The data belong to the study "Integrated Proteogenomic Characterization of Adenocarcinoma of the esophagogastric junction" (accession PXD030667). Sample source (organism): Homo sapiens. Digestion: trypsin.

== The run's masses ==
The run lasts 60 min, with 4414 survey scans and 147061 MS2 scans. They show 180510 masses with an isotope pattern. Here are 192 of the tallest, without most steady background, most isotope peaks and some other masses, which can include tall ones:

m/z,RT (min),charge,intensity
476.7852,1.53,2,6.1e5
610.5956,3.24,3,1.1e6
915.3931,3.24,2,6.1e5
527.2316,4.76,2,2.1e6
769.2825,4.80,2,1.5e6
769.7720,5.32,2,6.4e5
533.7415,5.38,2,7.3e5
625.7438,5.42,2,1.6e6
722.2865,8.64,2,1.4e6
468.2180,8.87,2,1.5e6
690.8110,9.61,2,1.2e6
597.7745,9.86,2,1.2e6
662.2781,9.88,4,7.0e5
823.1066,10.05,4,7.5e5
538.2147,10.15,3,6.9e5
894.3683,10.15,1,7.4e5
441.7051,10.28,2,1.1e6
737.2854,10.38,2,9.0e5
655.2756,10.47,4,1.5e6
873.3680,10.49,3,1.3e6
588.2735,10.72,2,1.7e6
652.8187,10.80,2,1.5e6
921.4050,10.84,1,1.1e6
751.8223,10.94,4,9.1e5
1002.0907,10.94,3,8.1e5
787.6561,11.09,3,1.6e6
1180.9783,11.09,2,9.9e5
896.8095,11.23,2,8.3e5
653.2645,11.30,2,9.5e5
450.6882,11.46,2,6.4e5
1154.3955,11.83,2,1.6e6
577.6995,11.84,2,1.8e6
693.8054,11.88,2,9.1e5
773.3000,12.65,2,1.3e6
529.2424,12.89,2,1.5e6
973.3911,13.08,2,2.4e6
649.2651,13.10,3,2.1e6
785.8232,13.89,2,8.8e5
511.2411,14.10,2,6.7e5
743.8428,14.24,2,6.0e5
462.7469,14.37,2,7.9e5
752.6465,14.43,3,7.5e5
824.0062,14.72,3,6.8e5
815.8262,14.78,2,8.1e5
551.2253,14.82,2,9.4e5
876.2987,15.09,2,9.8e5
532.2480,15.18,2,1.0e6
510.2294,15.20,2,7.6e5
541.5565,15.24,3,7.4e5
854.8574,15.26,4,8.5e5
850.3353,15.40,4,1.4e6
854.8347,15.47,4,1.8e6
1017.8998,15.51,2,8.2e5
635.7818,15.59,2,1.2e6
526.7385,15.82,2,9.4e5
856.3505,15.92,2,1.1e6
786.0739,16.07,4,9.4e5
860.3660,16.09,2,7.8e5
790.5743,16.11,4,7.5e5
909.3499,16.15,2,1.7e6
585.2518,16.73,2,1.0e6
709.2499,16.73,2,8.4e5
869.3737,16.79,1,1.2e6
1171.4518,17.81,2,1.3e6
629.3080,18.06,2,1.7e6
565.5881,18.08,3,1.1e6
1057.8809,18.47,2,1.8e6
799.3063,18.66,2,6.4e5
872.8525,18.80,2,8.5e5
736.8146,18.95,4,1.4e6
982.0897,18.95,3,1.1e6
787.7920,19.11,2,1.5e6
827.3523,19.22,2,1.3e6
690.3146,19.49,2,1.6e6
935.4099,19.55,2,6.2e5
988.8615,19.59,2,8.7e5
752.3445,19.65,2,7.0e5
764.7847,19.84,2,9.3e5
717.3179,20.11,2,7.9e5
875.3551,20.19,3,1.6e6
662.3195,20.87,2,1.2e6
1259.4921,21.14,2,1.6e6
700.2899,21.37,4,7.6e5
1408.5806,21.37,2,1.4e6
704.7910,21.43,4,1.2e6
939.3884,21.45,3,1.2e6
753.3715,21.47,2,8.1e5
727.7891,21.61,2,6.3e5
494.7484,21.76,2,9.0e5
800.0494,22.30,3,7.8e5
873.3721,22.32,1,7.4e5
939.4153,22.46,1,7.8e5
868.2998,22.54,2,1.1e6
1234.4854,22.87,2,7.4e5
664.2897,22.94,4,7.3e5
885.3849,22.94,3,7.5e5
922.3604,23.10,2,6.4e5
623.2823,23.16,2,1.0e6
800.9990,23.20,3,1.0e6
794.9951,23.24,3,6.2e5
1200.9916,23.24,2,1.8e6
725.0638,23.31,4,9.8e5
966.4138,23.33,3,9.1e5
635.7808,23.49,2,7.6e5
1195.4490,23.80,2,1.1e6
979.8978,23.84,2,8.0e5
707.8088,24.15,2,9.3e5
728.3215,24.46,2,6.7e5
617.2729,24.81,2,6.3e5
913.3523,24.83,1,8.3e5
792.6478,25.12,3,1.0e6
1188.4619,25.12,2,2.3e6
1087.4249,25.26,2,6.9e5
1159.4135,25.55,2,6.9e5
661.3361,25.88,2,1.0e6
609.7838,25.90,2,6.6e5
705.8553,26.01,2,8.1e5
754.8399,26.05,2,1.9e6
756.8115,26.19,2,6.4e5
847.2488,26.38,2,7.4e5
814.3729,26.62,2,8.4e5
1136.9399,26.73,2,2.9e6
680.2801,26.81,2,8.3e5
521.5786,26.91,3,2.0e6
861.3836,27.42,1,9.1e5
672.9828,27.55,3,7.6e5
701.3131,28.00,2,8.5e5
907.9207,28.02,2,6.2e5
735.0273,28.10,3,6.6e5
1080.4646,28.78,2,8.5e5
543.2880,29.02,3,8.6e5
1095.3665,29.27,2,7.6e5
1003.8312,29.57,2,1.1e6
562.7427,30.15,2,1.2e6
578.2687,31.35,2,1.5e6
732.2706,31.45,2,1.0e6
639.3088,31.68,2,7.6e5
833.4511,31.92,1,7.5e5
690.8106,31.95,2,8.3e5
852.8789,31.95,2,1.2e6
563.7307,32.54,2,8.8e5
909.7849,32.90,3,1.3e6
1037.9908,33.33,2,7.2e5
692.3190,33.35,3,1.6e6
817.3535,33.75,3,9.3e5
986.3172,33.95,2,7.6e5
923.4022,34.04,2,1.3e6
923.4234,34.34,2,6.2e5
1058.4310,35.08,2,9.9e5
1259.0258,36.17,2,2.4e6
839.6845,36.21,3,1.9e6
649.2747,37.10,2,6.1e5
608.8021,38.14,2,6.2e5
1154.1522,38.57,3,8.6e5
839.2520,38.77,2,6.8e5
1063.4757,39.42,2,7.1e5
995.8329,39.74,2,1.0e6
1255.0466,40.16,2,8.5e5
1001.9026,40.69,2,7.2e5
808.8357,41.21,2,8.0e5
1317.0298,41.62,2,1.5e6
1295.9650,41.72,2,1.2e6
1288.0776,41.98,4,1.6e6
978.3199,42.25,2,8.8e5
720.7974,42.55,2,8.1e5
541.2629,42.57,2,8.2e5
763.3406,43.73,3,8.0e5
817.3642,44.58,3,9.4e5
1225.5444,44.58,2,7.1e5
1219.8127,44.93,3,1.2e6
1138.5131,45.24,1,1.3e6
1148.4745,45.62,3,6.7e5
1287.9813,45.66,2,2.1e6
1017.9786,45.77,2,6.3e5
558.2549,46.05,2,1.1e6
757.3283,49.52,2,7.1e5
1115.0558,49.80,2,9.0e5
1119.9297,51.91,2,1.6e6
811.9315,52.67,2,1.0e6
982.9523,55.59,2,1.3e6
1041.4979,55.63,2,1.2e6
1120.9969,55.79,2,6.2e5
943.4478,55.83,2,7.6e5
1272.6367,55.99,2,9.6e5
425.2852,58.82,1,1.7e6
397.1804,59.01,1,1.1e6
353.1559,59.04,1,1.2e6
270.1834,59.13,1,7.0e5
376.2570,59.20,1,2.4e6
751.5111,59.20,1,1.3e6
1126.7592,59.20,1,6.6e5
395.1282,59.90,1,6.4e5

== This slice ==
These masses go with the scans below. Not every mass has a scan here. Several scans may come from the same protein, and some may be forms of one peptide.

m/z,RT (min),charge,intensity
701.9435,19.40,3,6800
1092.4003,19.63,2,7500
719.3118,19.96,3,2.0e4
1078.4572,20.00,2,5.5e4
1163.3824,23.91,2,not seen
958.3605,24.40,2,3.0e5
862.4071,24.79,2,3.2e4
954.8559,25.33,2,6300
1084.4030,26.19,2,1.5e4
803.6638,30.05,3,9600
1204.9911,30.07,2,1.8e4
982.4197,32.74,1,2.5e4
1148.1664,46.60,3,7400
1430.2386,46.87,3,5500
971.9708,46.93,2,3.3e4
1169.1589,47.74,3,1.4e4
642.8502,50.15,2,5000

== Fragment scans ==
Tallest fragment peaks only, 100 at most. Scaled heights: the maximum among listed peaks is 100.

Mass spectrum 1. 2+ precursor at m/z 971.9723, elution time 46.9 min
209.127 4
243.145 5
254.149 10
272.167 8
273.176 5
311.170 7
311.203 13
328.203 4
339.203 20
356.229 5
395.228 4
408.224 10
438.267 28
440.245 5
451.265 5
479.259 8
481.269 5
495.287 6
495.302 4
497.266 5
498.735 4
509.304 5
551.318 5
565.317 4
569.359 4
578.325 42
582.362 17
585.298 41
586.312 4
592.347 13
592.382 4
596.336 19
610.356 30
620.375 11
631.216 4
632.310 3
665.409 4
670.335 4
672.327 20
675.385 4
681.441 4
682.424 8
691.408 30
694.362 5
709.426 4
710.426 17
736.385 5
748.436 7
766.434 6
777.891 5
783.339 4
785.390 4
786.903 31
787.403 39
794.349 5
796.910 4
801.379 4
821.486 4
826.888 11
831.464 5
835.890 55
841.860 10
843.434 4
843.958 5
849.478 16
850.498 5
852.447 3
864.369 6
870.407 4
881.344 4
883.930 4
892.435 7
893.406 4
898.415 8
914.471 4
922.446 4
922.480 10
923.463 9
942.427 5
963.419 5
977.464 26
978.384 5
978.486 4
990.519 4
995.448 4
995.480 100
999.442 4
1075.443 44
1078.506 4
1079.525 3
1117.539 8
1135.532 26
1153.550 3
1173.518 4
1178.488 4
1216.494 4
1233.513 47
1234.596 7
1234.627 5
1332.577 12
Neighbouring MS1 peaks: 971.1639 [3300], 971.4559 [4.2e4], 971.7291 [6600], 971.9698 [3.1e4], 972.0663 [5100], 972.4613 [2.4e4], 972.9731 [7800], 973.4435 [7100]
Peak labels: nothing assigned
Call: unknown

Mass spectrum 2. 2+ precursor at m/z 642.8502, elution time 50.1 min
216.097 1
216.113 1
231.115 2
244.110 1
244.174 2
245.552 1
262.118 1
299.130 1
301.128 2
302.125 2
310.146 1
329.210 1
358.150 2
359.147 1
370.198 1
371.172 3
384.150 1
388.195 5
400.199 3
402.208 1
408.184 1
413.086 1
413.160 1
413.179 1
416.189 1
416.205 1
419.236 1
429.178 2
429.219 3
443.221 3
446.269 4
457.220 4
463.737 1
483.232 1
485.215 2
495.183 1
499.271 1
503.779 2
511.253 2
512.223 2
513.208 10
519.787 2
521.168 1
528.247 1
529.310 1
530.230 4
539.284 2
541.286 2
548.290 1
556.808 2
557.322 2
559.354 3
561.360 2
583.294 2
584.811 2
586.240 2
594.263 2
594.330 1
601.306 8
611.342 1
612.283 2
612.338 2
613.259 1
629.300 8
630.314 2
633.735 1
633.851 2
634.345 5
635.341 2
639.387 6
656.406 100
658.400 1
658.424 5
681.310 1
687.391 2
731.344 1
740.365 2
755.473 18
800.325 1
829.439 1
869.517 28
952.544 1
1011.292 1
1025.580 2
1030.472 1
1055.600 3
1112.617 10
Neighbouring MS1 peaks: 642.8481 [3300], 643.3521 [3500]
Peak labels:
446.269  y4
559.354  y5 +I
656.406  y6 +P
755.473  y7 +V
869.517  y8 +N
1055.600  y9 +W
1112.617  y10 +G
556.808  y10^2
416.189  b4
530.230  b5 +N
629.300  b6 +V
639.387  y6-NH3
519.787  y9-NH3^2
548.290  y10-NH3^2
512.223  b5-H2O
513.208  b5-NH3
612.283  b6-NH3
388.195  a4
601.306  a6
633.851  prec-H2O^2
634.345  prec-NH3^2
301.128  internal WN
358.150  internal GWN
457.220  internal GWNV
Call: TAGWNVPIGTLR [90%]

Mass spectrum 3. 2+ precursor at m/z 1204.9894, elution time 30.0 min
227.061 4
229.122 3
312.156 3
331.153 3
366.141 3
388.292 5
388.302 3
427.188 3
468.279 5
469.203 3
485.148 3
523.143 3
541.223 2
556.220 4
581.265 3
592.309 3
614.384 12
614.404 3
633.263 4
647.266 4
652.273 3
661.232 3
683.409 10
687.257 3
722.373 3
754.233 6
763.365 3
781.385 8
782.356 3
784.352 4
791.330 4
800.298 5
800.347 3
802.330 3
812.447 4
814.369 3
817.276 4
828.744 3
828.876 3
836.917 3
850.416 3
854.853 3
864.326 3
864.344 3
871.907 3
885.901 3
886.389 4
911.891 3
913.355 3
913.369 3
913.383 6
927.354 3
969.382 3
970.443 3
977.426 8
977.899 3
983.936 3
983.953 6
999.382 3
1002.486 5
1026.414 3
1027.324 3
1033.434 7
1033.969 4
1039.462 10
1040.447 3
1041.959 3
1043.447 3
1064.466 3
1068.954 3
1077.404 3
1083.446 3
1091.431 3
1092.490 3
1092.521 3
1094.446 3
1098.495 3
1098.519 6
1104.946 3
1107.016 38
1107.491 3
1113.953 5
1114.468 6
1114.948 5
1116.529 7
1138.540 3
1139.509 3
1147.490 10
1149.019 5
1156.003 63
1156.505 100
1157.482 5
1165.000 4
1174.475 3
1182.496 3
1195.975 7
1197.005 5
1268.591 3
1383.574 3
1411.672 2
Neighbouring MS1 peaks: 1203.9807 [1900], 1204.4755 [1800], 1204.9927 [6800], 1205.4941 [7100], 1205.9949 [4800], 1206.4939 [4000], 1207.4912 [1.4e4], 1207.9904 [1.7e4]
Peak labels:
388.292  y3 +KIK
614.384  y5 +PE
781.385  y6 +S(ph)
1039.462  y8 +EE
1138.540  y9 +V
885.901  y14^2
969.382  y15^2 +S(ph)
1026.414  y16^2 +N
229.122  b2 +ID
754.233  b6
683.409  y6-H3PO4
763.365  y6-H2O
812.447  y7-H3PO4
836.917  y14-H3PO4^2
977.426  y16-H3PO4^2
1041.959  y17-H3PO4^2
541.223  b5-H3PO4
784.352  b7-H3PO4
864.326  b7-H2O
913.383  b8-H3PO4
1156.003  prec-H3PO4^2
1195.975  prec-H2O^2
468.279  internal PEKI
523.143  internal EES(ph)P
1156.505  prec-H3PO4^2 13C
Call: IDENS(ph)DKEMEVEES(ph)PEKIK [99%]
Source protein: Formin-binding protein 4 (FNBP4, Q8N3X1)

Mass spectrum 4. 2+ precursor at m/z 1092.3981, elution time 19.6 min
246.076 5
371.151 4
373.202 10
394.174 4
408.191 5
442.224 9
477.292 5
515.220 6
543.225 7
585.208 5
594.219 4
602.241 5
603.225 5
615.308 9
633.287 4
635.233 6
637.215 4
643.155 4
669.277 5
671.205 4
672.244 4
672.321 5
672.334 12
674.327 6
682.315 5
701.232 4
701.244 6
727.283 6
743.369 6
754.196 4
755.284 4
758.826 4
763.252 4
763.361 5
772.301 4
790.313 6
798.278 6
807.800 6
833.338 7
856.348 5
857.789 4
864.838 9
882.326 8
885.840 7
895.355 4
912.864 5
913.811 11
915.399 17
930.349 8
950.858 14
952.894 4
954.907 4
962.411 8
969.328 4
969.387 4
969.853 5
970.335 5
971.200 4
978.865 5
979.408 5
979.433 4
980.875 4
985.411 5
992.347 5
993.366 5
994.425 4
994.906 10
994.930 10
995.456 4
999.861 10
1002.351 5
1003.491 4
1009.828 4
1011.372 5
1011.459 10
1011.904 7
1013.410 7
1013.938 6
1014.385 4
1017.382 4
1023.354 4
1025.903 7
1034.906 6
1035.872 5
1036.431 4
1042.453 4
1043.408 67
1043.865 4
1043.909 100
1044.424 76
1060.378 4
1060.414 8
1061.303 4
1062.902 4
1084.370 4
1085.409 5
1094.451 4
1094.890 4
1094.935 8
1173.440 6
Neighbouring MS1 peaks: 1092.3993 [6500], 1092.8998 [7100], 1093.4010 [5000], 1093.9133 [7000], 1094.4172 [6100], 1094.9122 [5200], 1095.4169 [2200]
Peak labels:
373.202  y3 +PEK
798.278  y6 +EES(ph)
1173.440  y9 +M(ox)EV
913.811  y14^2
1035.872  y16^2 +DE
882.326  b7
1011.372  b8 +E
442.224  y4-H3PO4
807.800  y13-H3PO4^2
864.838  y14-H3PO4^2
969.328  y15-H2O^2
993.366  b8-H2O
1060.414  b9-H3PO4
1043.408  prec-H3PO4^2
1043.909  prec-H3PO4^2 13C
Call: IDENS(ph)DKEM(ox)EVEES(ph)PEK [99%]
Source protein: Formin-binding protein 4 (FNBP4, Q8N3X1)

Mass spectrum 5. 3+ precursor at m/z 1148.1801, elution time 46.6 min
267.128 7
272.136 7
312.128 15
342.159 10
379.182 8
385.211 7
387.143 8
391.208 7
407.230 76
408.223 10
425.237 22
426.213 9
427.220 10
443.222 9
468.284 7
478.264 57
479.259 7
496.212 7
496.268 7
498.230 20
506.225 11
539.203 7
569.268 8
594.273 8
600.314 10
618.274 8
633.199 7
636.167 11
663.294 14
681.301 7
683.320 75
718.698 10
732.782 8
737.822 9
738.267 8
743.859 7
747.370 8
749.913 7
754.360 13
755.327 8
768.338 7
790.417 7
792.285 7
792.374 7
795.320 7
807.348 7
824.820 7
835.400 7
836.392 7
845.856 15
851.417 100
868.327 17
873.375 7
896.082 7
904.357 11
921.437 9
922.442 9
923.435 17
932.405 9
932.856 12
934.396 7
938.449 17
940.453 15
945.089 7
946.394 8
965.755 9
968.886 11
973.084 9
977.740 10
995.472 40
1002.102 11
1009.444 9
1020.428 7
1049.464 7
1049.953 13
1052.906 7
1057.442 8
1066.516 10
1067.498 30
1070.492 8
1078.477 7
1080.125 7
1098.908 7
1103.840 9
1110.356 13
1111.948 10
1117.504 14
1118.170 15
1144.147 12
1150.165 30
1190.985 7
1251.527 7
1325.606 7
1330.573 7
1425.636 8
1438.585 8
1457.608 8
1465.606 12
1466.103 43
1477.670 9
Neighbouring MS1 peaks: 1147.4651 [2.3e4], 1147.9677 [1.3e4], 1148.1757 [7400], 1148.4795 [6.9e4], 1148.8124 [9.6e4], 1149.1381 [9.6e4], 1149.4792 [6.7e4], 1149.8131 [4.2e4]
Peak labels:
683.320  y6
754.360  y7 +A
851.417  y8 +P
426.213  y8^2
938.449  y9 +S
995.472  y10 +G
1066.516  y11 +A
1465.606  y28^2
921.437  y9-NH3
1049.464  y11-NH3
425.237  b4-NH3
496.268  b5-NH3
922.442  y9-NH3 13C
Call: QVLTAPGS(ph)AGQPRSEDEDSLEEAGSPAPGPC(cam)PR [30%] or QVLTAPGSAGQPRS(ph)EDEDSLEEAGSPAPGPC(cam)PR [15%] or QVLTAPGSAGQPRSEDEDS(ph)LEEAGSPAPGPC(cam)PR [15%]
Source protein: Kelch domain-containing protein 4 (KLHDC4, Q8TBB5), if the peptide is right

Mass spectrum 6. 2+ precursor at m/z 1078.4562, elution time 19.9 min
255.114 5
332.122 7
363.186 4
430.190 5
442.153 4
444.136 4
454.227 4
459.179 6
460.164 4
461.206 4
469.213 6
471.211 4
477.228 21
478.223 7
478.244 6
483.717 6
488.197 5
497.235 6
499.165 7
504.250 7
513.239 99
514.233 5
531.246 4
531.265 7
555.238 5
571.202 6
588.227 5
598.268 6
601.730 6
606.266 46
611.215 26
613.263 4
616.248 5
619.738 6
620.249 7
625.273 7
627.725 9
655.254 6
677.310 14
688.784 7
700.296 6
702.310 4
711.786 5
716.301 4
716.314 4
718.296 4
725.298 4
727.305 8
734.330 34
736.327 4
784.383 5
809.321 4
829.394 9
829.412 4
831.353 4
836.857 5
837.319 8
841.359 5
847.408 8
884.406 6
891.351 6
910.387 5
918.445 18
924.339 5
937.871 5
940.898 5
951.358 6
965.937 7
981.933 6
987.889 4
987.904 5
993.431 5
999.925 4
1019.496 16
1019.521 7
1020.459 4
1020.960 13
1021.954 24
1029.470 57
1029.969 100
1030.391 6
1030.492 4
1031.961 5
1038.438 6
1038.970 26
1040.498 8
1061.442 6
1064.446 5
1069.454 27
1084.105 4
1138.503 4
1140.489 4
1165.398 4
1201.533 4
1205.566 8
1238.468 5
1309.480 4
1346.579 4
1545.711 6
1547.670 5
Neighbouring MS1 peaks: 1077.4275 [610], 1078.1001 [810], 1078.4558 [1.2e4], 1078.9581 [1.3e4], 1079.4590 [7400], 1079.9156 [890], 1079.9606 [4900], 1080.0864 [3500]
Peak labels:
363.186  y3 +SEK
477.228  y4 +N
606.266  y5 +E
677.310  y6 +A
734.330  y7 +G
847.408  y8 +I
918.445  y9 +A
1019.496  y10 +T
1205.566  y12 +GE
1545.711  y15 +PEN
611.215  b5
837.319  b7 +PE
951.358  b8 +N
1238.468  b11 +GET
619.738  b11^2
1309.480  b12 +A
655.254  b12^2
711.786  b13^2 +I
940.898  b18^2
716.314  y7-H2O
829.412  y8-H2O
513.239  b5-H3PO4
910.387  b9-H3PO4
1140.489  b11-H3PO4
831.353  b16-H2O^2
809.321  a7
1029.470  prec-H3PO4^2
1069.454  prec-H2O^2
460.164  internal ENSE
1029.969  prec-H3PO4^2 13C
Call: TGRDT(ph)PENGETAIGAENSEK [85%] or T(ph)GRDTPENGETAIGAENSEK [15%]
Source protein: Formin-binding protein 4 (FNBP4, Q8N3X1)

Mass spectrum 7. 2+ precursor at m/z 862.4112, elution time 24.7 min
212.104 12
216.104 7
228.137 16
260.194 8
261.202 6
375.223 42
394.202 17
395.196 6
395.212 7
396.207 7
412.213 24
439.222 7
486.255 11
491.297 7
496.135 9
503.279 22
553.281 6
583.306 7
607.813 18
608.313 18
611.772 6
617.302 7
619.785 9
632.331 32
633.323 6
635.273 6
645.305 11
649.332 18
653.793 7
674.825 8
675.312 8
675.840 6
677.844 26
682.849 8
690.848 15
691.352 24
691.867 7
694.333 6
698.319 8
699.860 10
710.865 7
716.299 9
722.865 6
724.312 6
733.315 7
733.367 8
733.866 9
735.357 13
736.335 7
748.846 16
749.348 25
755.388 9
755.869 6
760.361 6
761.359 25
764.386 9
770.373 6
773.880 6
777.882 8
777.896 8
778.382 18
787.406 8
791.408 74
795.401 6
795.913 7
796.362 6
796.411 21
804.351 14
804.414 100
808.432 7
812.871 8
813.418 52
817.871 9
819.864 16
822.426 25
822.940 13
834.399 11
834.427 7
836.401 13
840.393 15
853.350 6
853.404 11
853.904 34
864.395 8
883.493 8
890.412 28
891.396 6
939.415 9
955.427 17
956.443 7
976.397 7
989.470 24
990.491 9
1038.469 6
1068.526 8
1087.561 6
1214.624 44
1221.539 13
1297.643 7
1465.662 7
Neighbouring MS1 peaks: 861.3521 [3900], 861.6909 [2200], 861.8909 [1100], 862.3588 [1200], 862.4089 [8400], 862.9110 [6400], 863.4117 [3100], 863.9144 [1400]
Peak labels:
260.194  y2 +LK
375.223  y3 +D
503.279  y4 +Q
632.331  y5 +E
761.359  y6 +E
890.412  y7 +E
989.470  y8 +V
1214.624  y10 +PK
607.813  y10^2
698.319  y11^2 +T(ph)
748.846  y12^2 +T
812.871  y13^2 +Q
228.137  b2 +VQ
735.357  b6
834.399  b7 +V
1221.539  b10 +EEE
675.312  b11^2 +Q
486.255  y4-NH3
1297.643  y11-H3PO4
649.332  y11-H3PO4^2
699.860  y12-H3PO4^2
804.351  y13-NH3^2
412.213  b4-H3PO4
724.312  b12-NH3^2
813.418  prec-H3PO4^2
853.404  prec-H2O^2
853.904  prec-NH3^2
583.306  internal PKVEE
608.313  y10^2 13C
749.348  y12^2 13C
Call: VQTT(ph)PKVEEEQDLK [99%]
Source protein: Formin-binding protein 4 (FNBP4, Q8N3X1)

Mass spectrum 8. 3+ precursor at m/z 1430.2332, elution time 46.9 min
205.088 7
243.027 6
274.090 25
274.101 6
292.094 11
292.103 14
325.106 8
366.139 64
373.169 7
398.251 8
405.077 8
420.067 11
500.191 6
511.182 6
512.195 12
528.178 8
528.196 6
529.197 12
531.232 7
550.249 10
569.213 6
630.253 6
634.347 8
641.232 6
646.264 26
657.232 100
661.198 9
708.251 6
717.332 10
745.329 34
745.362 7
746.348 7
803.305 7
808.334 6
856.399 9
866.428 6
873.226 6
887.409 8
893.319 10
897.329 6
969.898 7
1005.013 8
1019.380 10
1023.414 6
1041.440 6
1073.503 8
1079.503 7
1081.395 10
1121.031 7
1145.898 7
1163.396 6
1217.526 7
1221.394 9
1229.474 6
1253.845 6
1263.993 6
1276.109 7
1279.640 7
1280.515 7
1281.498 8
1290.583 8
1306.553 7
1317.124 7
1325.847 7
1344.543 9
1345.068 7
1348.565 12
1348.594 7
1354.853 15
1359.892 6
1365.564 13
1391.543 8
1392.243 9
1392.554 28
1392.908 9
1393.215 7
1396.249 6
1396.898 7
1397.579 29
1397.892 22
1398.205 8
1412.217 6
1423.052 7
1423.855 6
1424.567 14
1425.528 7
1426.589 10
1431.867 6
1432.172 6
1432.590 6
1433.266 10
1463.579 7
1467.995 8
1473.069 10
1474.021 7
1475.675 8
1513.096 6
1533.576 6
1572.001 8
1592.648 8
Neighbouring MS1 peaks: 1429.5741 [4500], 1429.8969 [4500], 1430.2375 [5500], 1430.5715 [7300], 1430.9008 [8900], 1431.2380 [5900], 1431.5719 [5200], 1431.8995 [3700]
Peak labels:
1163.396  y20^2
1424.567  y25^2
1473.069  y26^2 +P
646.264  b6
745.329  b7 +V
1344.543  b12
1290.583  b24^2
531.232  y5-H3PO4
1023.414  y9-H3PO4
1217.526  b23-NH3^2
1397.579  prec-H3PO4^3
Call: VESSENVPS(ph)PTHPPVVINAADDDEDDDDQFSEEGDET(ph)K [30%] or VESSENVPS(ph)PTHPPVVINAADDDEDDDDQFS(ph)EEGDETK [25%]
Source protein: Zinc finger CCCH domain-containing protein 11A (ZC3H11A, O75152), if the peptide is right

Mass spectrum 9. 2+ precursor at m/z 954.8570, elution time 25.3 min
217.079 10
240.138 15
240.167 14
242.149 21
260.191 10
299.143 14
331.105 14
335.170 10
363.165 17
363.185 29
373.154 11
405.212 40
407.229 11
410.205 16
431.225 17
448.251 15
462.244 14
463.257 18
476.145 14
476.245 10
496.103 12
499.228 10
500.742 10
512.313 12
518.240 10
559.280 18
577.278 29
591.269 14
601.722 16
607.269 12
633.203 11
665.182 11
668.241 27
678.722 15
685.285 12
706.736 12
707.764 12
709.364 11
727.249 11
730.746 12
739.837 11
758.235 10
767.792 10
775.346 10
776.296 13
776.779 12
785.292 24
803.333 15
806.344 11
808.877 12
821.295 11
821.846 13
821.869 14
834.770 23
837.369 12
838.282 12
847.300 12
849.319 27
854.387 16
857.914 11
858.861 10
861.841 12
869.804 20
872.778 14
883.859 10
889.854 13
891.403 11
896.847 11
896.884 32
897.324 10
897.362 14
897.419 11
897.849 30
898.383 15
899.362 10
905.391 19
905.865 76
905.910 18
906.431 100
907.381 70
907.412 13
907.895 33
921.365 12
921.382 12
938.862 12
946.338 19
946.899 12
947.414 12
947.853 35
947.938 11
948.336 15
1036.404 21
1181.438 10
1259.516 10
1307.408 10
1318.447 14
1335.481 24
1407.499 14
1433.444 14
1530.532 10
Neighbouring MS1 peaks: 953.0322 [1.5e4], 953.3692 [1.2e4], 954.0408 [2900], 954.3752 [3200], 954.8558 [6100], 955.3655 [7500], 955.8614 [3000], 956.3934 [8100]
Peak labels:
363.185  y3 +SEK
577.278  y5 +DV
806.344  y7 +DN
921.382  y8 +D
1036.404  y9 +D
1318.447  y11 +S(ph)D
1433.444  y12 +D
869.804  y15^2 +AYA
242.149  b3 +LGA
405.212  b4 +Y
476.245  b5 +A
591.269  b6 +D
559.280  y5-H2O
1335.481  y12-H3PO4
668.241  y12-H3PO4^2
785.292  y14-H3PO4^2
849.319  y16-H3PO4^2
448.251  a5
905.865  prec-H3PO4^2
946.338  prec-NH3^2
363.165  internal GAYA
Call: LGAYADS(ph)DDDDNDVSEK [99%]
Source protein: Formin-binding protein 4 (FNBP4, Q8N3X1)

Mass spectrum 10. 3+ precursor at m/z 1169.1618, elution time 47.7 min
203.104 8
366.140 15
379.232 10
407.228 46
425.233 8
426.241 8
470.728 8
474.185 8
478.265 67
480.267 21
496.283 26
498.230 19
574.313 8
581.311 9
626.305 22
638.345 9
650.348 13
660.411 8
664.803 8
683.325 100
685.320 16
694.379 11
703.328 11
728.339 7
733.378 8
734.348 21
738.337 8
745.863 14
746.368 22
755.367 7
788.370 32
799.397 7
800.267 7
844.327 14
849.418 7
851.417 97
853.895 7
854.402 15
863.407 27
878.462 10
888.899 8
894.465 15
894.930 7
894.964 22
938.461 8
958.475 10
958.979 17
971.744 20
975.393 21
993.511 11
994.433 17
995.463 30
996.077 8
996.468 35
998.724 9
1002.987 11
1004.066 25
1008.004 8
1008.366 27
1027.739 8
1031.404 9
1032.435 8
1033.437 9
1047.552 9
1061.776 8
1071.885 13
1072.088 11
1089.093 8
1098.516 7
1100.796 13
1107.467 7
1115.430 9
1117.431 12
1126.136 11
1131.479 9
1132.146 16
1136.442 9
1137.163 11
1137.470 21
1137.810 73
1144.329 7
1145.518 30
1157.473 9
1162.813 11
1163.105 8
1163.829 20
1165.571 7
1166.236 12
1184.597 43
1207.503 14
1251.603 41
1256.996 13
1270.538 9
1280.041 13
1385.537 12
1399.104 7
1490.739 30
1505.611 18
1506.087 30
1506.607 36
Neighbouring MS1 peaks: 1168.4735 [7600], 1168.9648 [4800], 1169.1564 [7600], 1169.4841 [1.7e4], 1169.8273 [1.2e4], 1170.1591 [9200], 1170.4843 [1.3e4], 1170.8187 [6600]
Peak labels:
683.325  y6
851.417  y8 +PA
938.461  y9 +S
995.463  y10 +G
1256.996  y22^2
1505.611  y28^2
1132.146  y32^3
425.233  b4
496.283  b5 +A
650.348  b7 +PG
993.511  b11
407.228  b4-H2O
478.265  b5-H2O
498.230  internal PGSAGQ
996.468  y10 13C
Call: (pyro)-QVLTAPGSAGQPRS(ph)EDEDS(ph)LEEAGSPAPGPC(cam)PR [55%] or (pyro)-QVLTAPGS(ph)AGQPRS(ph)EDEDSLEEAGSPAPGPC(cam)PR [15%] or (pyro)-QVLTAPGS(ph)AGQPRSEDEDS(ph)LEEAGSPAPGPC(cam)PR [15%]
Source protein: Kelch domain-containing protein 4 (KLHDC4, Q8TBB5)

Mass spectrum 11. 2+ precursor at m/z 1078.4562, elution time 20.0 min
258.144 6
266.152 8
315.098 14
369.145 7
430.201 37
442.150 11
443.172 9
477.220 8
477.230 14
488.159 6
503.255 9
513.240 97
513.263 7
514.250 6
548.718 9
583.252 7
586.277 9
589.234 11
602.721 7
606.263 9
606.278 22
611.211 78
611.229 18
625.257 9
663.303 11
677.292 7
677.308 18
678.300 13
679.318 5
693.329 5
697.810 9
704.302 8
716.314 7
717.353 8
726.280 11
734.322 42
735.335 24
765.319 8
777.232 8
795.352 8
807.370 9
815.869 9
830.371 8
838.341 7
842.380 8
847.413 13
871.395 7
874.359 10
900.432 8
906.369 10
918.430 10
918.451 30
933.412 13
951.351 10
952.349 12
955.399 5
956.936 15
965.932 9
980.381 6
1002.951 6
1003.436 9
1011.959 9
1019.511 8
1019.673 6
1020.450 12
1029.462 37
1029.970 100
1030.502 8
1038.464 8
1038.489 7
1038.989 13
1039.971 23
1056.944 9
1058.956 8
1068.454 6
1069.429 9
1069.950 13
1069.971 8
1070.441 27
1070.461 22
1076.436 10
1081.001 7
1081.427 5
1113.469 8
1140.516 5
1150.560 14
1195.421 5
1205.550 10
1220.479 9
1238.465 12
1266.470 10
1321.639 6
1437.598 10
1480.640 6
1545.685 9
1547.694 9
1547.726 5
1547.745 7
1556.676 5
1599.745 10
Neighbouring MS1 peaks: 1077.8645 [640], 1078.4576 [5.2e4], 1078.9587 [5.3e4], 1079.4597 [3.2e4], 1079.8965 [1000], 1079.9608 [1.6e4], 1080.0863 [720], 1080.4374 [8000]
The same precursor as scan 6 and at about the same time. Recurring here: scan 6's y5, y6, y7, y8, y9, y10, y12 and y15.
Peak labels:
477.230  y4
606.278  y5 +E
677.308  y6 +A
734.322  y7 +G
847.413  y8 +I
918.451  y9 +A
1019.511  y10 +T
1205.550  y12 +GE
1545.685  y15 +PEN
430.201  b4
611.211  b5 +T(ph)
951.351  b8 +PEN
1238.465  b11 +GET
258.144  y2-H2O
716.314  y7-H2O
900.432  y9-H2O
513.240  b5-H3PO4
1220.479  b11-H2O
611.229  b11-NH3^2
606.263  b12-H3PO4^2
1029.462  prec-H3PO4^2
1069.950  prec-NH3^2
952.349  b8 13C
1070.461  prec-NH3^2 13C
Call: TGRDT(ph)PENGETAIGAENSEK [98%]
Source protein: Formin-binding protein 4 (FNBP4, Q8N3X1)

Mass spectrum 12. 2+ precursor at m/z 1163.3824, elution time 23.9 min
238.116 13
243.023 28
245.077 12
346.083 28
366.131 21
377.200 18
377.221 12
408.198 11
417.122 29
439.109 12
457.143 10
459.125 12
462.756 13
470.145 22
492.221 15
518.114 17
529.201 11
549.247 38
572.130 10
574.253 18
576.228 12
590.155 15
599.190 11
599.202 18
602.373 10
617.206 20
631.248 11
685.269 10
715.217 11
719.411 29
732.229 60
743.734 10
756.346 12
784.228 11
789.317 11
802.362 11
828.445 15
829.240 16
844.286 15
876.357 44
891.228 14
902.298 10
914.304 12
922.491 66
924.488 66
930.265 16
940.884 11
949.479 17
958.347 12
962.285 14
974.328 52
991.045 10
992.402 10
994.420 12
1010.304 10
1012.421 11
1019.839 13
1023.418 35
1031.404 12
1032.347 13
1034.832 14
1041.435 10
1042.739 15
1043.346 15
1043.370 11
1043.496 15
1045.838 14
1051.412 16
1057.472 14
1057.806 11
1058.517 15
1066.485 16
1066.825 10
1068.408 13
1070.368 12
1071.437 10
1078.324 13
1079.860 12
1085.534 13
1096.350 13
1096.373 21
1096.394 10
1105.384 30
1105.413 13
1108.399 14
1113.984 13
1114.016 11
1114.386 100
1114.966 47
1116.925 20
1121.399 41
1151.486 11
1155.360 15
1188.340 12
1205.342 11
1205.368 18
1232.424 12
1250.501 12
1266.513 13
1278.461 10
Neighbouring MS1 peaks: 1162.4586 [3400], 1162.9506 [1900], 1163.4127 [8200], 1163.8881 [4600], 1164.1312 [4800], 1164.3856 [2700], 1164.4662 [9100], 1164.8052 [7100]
Peak labels:
377.200  y3 +ETK
492.221  y4 +D
549.247  y5 +G
974.328  y8 +S(ph)EE
1121.399  y9 +F
1034.832  y17^2
617.206  b6
732.229  b7 +D
962.285  b9 +DD
1205.368  b11 +DQ
789.317  y7-H2O
876.357  y8-H3PO4
1023.418  y9-H3PO4
1151.486  y10-H3PO4
1232.424  y10-NH3
1266.513  y11-H3PO4
1043.370  y18-H3PO4^2
470.145  b5-H2O
599.190  b6-H2O
829.240  b8-H2O
1188.340  b11-NH3
1114.386  prec-H3PO4^2
417.122  internal ADDD
Call: AADDDEDDDDQFS(ph)EEGDETK [95%]
Source protein: Zinc finger CCCH domain-containing protein 11A (ZC3H11A, O75152) (or a close relative)

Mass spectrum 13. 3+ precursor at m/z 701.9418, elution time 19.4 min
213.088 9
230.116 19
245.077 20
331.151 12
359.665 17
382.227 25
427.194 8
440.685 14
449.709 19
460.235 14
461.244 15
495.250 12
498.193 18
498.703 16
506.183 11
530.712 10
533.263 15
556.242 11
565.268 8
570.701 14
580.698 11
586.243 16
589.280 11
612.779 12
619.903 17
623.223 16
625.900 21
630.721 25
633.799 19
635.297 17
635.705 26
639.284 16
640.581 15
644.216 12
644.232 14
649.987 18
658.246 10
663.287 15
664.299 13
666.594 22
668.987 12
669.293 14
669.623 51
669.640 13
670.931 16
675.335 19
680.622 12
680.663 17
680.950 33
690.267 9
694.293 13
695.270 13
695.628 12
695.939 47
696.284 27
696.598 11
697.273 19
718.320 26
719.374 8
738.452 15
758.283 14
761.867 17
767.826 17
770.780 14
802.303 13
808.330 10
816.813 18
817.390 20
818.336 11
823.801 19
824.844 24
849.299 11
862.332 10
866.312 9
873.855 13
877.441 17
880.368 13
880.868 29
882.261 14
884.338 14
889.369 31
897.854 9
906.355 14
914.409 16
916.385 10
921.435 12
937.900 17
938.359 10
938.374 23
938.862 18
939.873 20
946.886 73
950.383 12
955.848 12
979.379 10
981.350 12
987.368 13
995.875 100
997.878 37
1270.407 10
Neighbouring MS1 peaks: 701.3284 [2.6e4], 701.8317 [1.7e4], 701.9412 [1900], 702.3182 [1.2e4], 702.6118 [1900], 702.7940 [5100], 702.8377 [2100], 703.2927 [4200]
Peak labels:
460.235  y4
589.280  y5 +E
718.320  y6 +E
359.665  y6^2
817.390  y7 +V
816.813  y13^2
873.855  y14^2 +N
938.359  y15^2 +E
995.875  y16^2 +D
506.183  b8^2
644.232  b10^2 +M(ox)E
758.283  b12^2 +VE
866.312  b14^2 +ES
979.379  b16^2 +PE
767.826  y13-H3PO4^2
824.844  y14-H3PO4^2
889.369  y15-H3PO4^2
906.355  y15-CH4SO^2
946.886  y16-H3PO4^2
987.368  y16-NH3^2
530.712  b9-H3PO4^2
570.701  b9-H2O^2
1270.407  b10-NH3
635.705  b10-NH3^2
669.293  prec-H3PO4^3
695.939  prec-H2O^3
696.284  prec-NH3^3
938.862  y15^2 13C
Call: IDENS(ph)DKEM(ox)EVEESPEK [99%]
Source protein: Formin-binding protein 4 (FNBP4, Q8N3X1)

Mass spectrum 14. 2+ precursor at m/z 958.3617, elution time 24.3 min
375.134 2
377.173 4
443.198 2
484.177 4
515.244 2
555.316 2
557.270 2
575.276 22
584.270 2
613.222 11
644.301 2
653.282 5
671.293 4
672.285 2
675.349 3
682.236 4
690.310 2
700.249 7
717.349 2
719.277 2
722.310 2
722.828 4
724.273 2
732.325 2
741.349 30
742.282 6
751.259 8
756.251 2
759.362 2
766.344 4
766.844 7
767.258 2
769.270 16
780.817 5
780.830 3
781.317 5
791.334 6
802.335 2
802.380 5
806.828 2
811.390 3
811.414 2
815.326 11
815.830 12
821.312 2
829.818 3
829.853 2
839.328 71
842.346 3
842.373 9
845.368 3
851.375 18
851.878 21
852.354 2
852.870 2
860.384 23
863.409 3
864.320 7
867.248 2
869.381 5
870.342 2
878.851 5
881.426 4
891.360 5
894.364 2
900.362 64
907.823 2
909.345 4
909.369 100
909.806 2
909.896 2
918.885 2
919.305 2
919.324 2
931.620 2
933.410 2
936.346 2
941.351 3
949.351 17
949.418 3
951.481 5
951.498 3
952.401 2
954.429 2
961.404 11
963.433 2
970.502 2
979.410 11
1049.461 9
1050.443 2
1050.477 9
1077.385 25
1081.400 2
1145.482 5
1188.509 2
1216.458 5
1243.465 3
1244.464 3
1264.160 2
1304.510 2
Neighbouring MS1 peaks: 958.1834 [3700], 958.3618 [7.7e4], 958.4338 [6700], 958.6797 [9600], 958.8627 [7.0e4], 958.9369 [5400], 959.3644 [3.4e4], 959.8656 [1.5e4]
Peak labels: nothing assigned
Call: unknown

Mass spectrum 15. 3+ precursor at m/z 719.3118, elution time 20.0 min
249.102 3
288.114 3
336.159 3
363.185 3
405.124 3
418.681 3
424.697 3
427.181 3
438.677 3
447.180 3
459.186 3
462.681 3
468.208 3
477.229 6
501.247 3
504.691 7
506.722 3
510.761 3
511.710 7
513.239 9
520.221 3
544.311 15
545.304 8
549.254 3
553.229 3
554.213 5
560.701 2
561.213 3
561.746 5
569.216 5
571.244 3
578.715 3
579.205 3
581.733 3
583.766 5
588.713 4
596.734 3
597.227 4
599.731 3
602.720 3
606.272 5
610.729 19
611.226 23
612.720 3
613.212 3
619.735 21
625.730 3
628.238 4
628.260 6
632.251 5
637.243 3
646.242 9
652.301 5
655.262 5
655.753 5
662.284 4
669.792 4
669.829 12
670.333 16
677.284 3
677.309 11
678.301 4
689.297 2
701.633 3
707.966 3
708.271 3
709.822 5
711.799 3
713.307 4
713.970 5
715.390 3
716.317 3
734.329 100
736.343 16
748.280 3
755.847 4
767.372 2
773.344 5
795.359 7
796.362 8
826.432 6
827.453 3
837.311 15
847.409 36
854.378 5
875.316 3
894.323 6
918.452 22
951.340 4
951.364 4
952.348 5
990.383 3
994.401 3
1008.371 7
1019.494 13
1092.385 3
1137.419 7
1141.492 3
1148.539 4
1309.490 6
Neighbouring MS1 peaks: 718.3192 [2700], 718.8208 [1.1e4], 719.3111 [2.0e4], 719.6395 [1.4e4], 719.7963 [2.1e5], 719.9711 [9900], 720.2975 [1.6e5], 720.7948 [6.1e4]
The same neutral mass as scan 6, at another charge and at about the same time. Recurring here: that scan's y3, y4, y5, y6, y7, y8, y9 and y10.
Peak labels:
363.185  y3 +SEK
477.229  y4 +N
606.272  y5 +E
677.309  y6 +A
734.329  y7 +G
847.409  y8 +I
918.452  y9 +A
1019.494  y10 +T
1148.539  y11 +E
773.344  y15^2
611.226  b5
708.271  b6 +P
837.311  b7 +E
951.364  b8 +N
1008.371  b9 +G
504.691  b9^2
1137.419  b10 +E
569.216  b10^2
619.735  b11^2 +T
1309.490  b12 +A
655.262  b12^2
711.799  b13^2 +I
716.317  y7-H2O
501.247  y10-H2O^2
513.239  b5-H3PO4
520.221  b10-H3PO4^2
560.701  b10-NH3^2
610.729  b11-H2O^2
646.242  b12-H2O^2
713.307  prec-H2O^3
628.260  internal PENGET
Call: TGRDT(ph)PENGETAIGAENSEK [75%] or T(ph)GRDTPENGETAIGAENSEK [20%]
Source protein: Formin-binding protein 4 (FNBP4, Q8N3X1)

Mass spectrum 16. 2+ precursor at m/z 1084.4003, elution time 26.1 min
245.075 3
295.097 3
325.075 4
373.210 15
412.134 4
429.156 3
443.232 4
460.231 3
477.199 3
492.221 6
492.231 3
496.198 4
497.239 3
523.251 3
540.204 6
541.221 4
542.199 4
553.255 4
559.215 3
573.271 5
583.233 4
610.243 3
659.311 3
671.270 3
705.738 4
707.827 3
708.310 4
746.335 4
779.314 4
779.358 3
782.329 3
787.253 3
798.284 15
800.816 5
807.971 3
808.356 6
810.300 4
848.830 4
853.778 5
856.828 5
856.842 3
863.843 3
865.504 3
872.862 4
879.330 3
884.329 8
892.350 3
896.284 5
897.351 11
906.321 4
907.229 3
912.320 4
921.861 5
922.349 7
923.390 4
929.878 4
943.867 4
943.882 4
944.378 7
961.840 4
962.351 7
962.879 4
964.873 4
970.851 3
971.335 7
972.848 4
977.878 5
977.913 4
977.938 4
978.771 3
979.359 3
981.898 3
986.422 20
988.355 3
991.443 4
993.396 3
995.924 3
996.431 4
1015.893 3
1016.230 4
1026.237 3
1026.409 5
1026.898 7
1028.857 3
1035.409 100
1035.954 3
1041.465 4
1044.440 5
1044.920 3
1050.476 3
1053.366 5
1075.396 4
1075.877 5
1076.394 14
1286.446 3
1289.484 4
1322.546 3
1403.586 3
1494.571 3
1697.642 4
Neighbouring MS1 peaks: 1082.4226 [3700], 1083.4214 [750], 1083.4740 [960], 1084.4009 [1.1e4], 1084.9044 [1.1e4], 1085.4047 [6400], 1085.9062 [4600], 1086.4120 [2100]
Against scan 3, the neutral mass is about 241.18 Da lighter. Shifted by that mass: scan 3's y5 to 373.210 (y3 here), y6 to 540.204 (y4 here), y8 to 798.284 (y6 here), y9 to 897.351 (y7 here).
Peak labels:
373.210  y3 +PEK
540.204  y4 +S(ph)
798.284  y6 +EE
897.351  y7 +V
1026.409  y8 +E
879.330  y7-H2O
856.842  y14-H3PO4^2
961.840  y15-NH3^2
541.221  b5-H3PO4
1044.440  b9-H3PO4
1697.642  b14-H3PO4
962.351  b16-H3PO4^2
1035.409  prec-H3PO4^2
1075.396  prec-H2O^2
1075.877  prec-NH3^2
Call: IDENS(ph)DKEMEVEES(ph)PEK [99%]
Source protein: Formin-binding protein 4 (FNBP4, Q8N3X1)

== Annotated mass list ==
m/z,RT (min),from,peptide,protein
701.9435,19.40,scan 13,IDENS(ph)DKEM(ox)EVEESPEK,FNBP4
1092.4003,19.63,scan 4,IDENS(ph)DKEM(ox)EVEES(ph)PEK,FNBP4
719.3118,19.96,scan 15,TGRDT(ph)PENGETAIGAENSEK (site uncertain),FNBP4
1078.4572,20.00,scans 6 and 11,TGRDT(ph)PENGETAIGAENSEK,FNBP4
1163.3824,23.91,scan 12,AADDDEDDDDQFS(ph)EEGDETK,ZC3H11A (or a close relative)
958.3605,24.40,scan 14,unlabelled,-
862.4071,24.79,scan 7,VQTT(ph)PKVEEEQDLK,FNBP4
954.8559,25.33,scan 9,LGAYADS(ph)DDDDNDVSEK,FNBP4
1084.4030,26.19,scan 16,IDENS(ph)DKEMEVEES(ph)PEK,FNBP4
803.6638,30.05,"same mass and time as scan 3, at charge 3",IDENS(ph)DKEMEVEES(ph)PEKIK,FNBP4
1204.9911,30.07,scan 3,IDENS(ph)DKEMEVEES(ph)PEKIK,FNBP4
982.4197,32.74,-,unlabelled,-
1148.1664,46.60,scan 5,QVLTAPGS(ph)AGQPRSEDEDSLEEAGSPAPGPC(cam)PR (only a guess),"KLHDC4, if the peptide is right"
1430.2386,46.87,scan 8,VESSENVPS(ph)PTHPPVVINAADDDEDDDDQFSEEGDET(ph)K (only a guess),"ZC3H11A, if the peptide is right"
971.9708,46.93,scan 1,unlabelled,-
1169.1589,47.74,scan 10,(pyro)-QVLTAPGSAGQPRS(ph)EDEDS(ph)LEEAGSPAPGPC(cam)PR (site uncertain),KLHDC4
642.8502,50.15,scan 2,TAGWNVPIGTLR,-

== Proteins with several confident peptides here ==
- Scans 3, 4, 6, 7, 9, 11, 13, 15 and 16: 5 peptides of Formin-binding protein 4 (FNBP4, Q8N3X1). These scans cover residues 110-126 and 475-527 of its 1017 residues.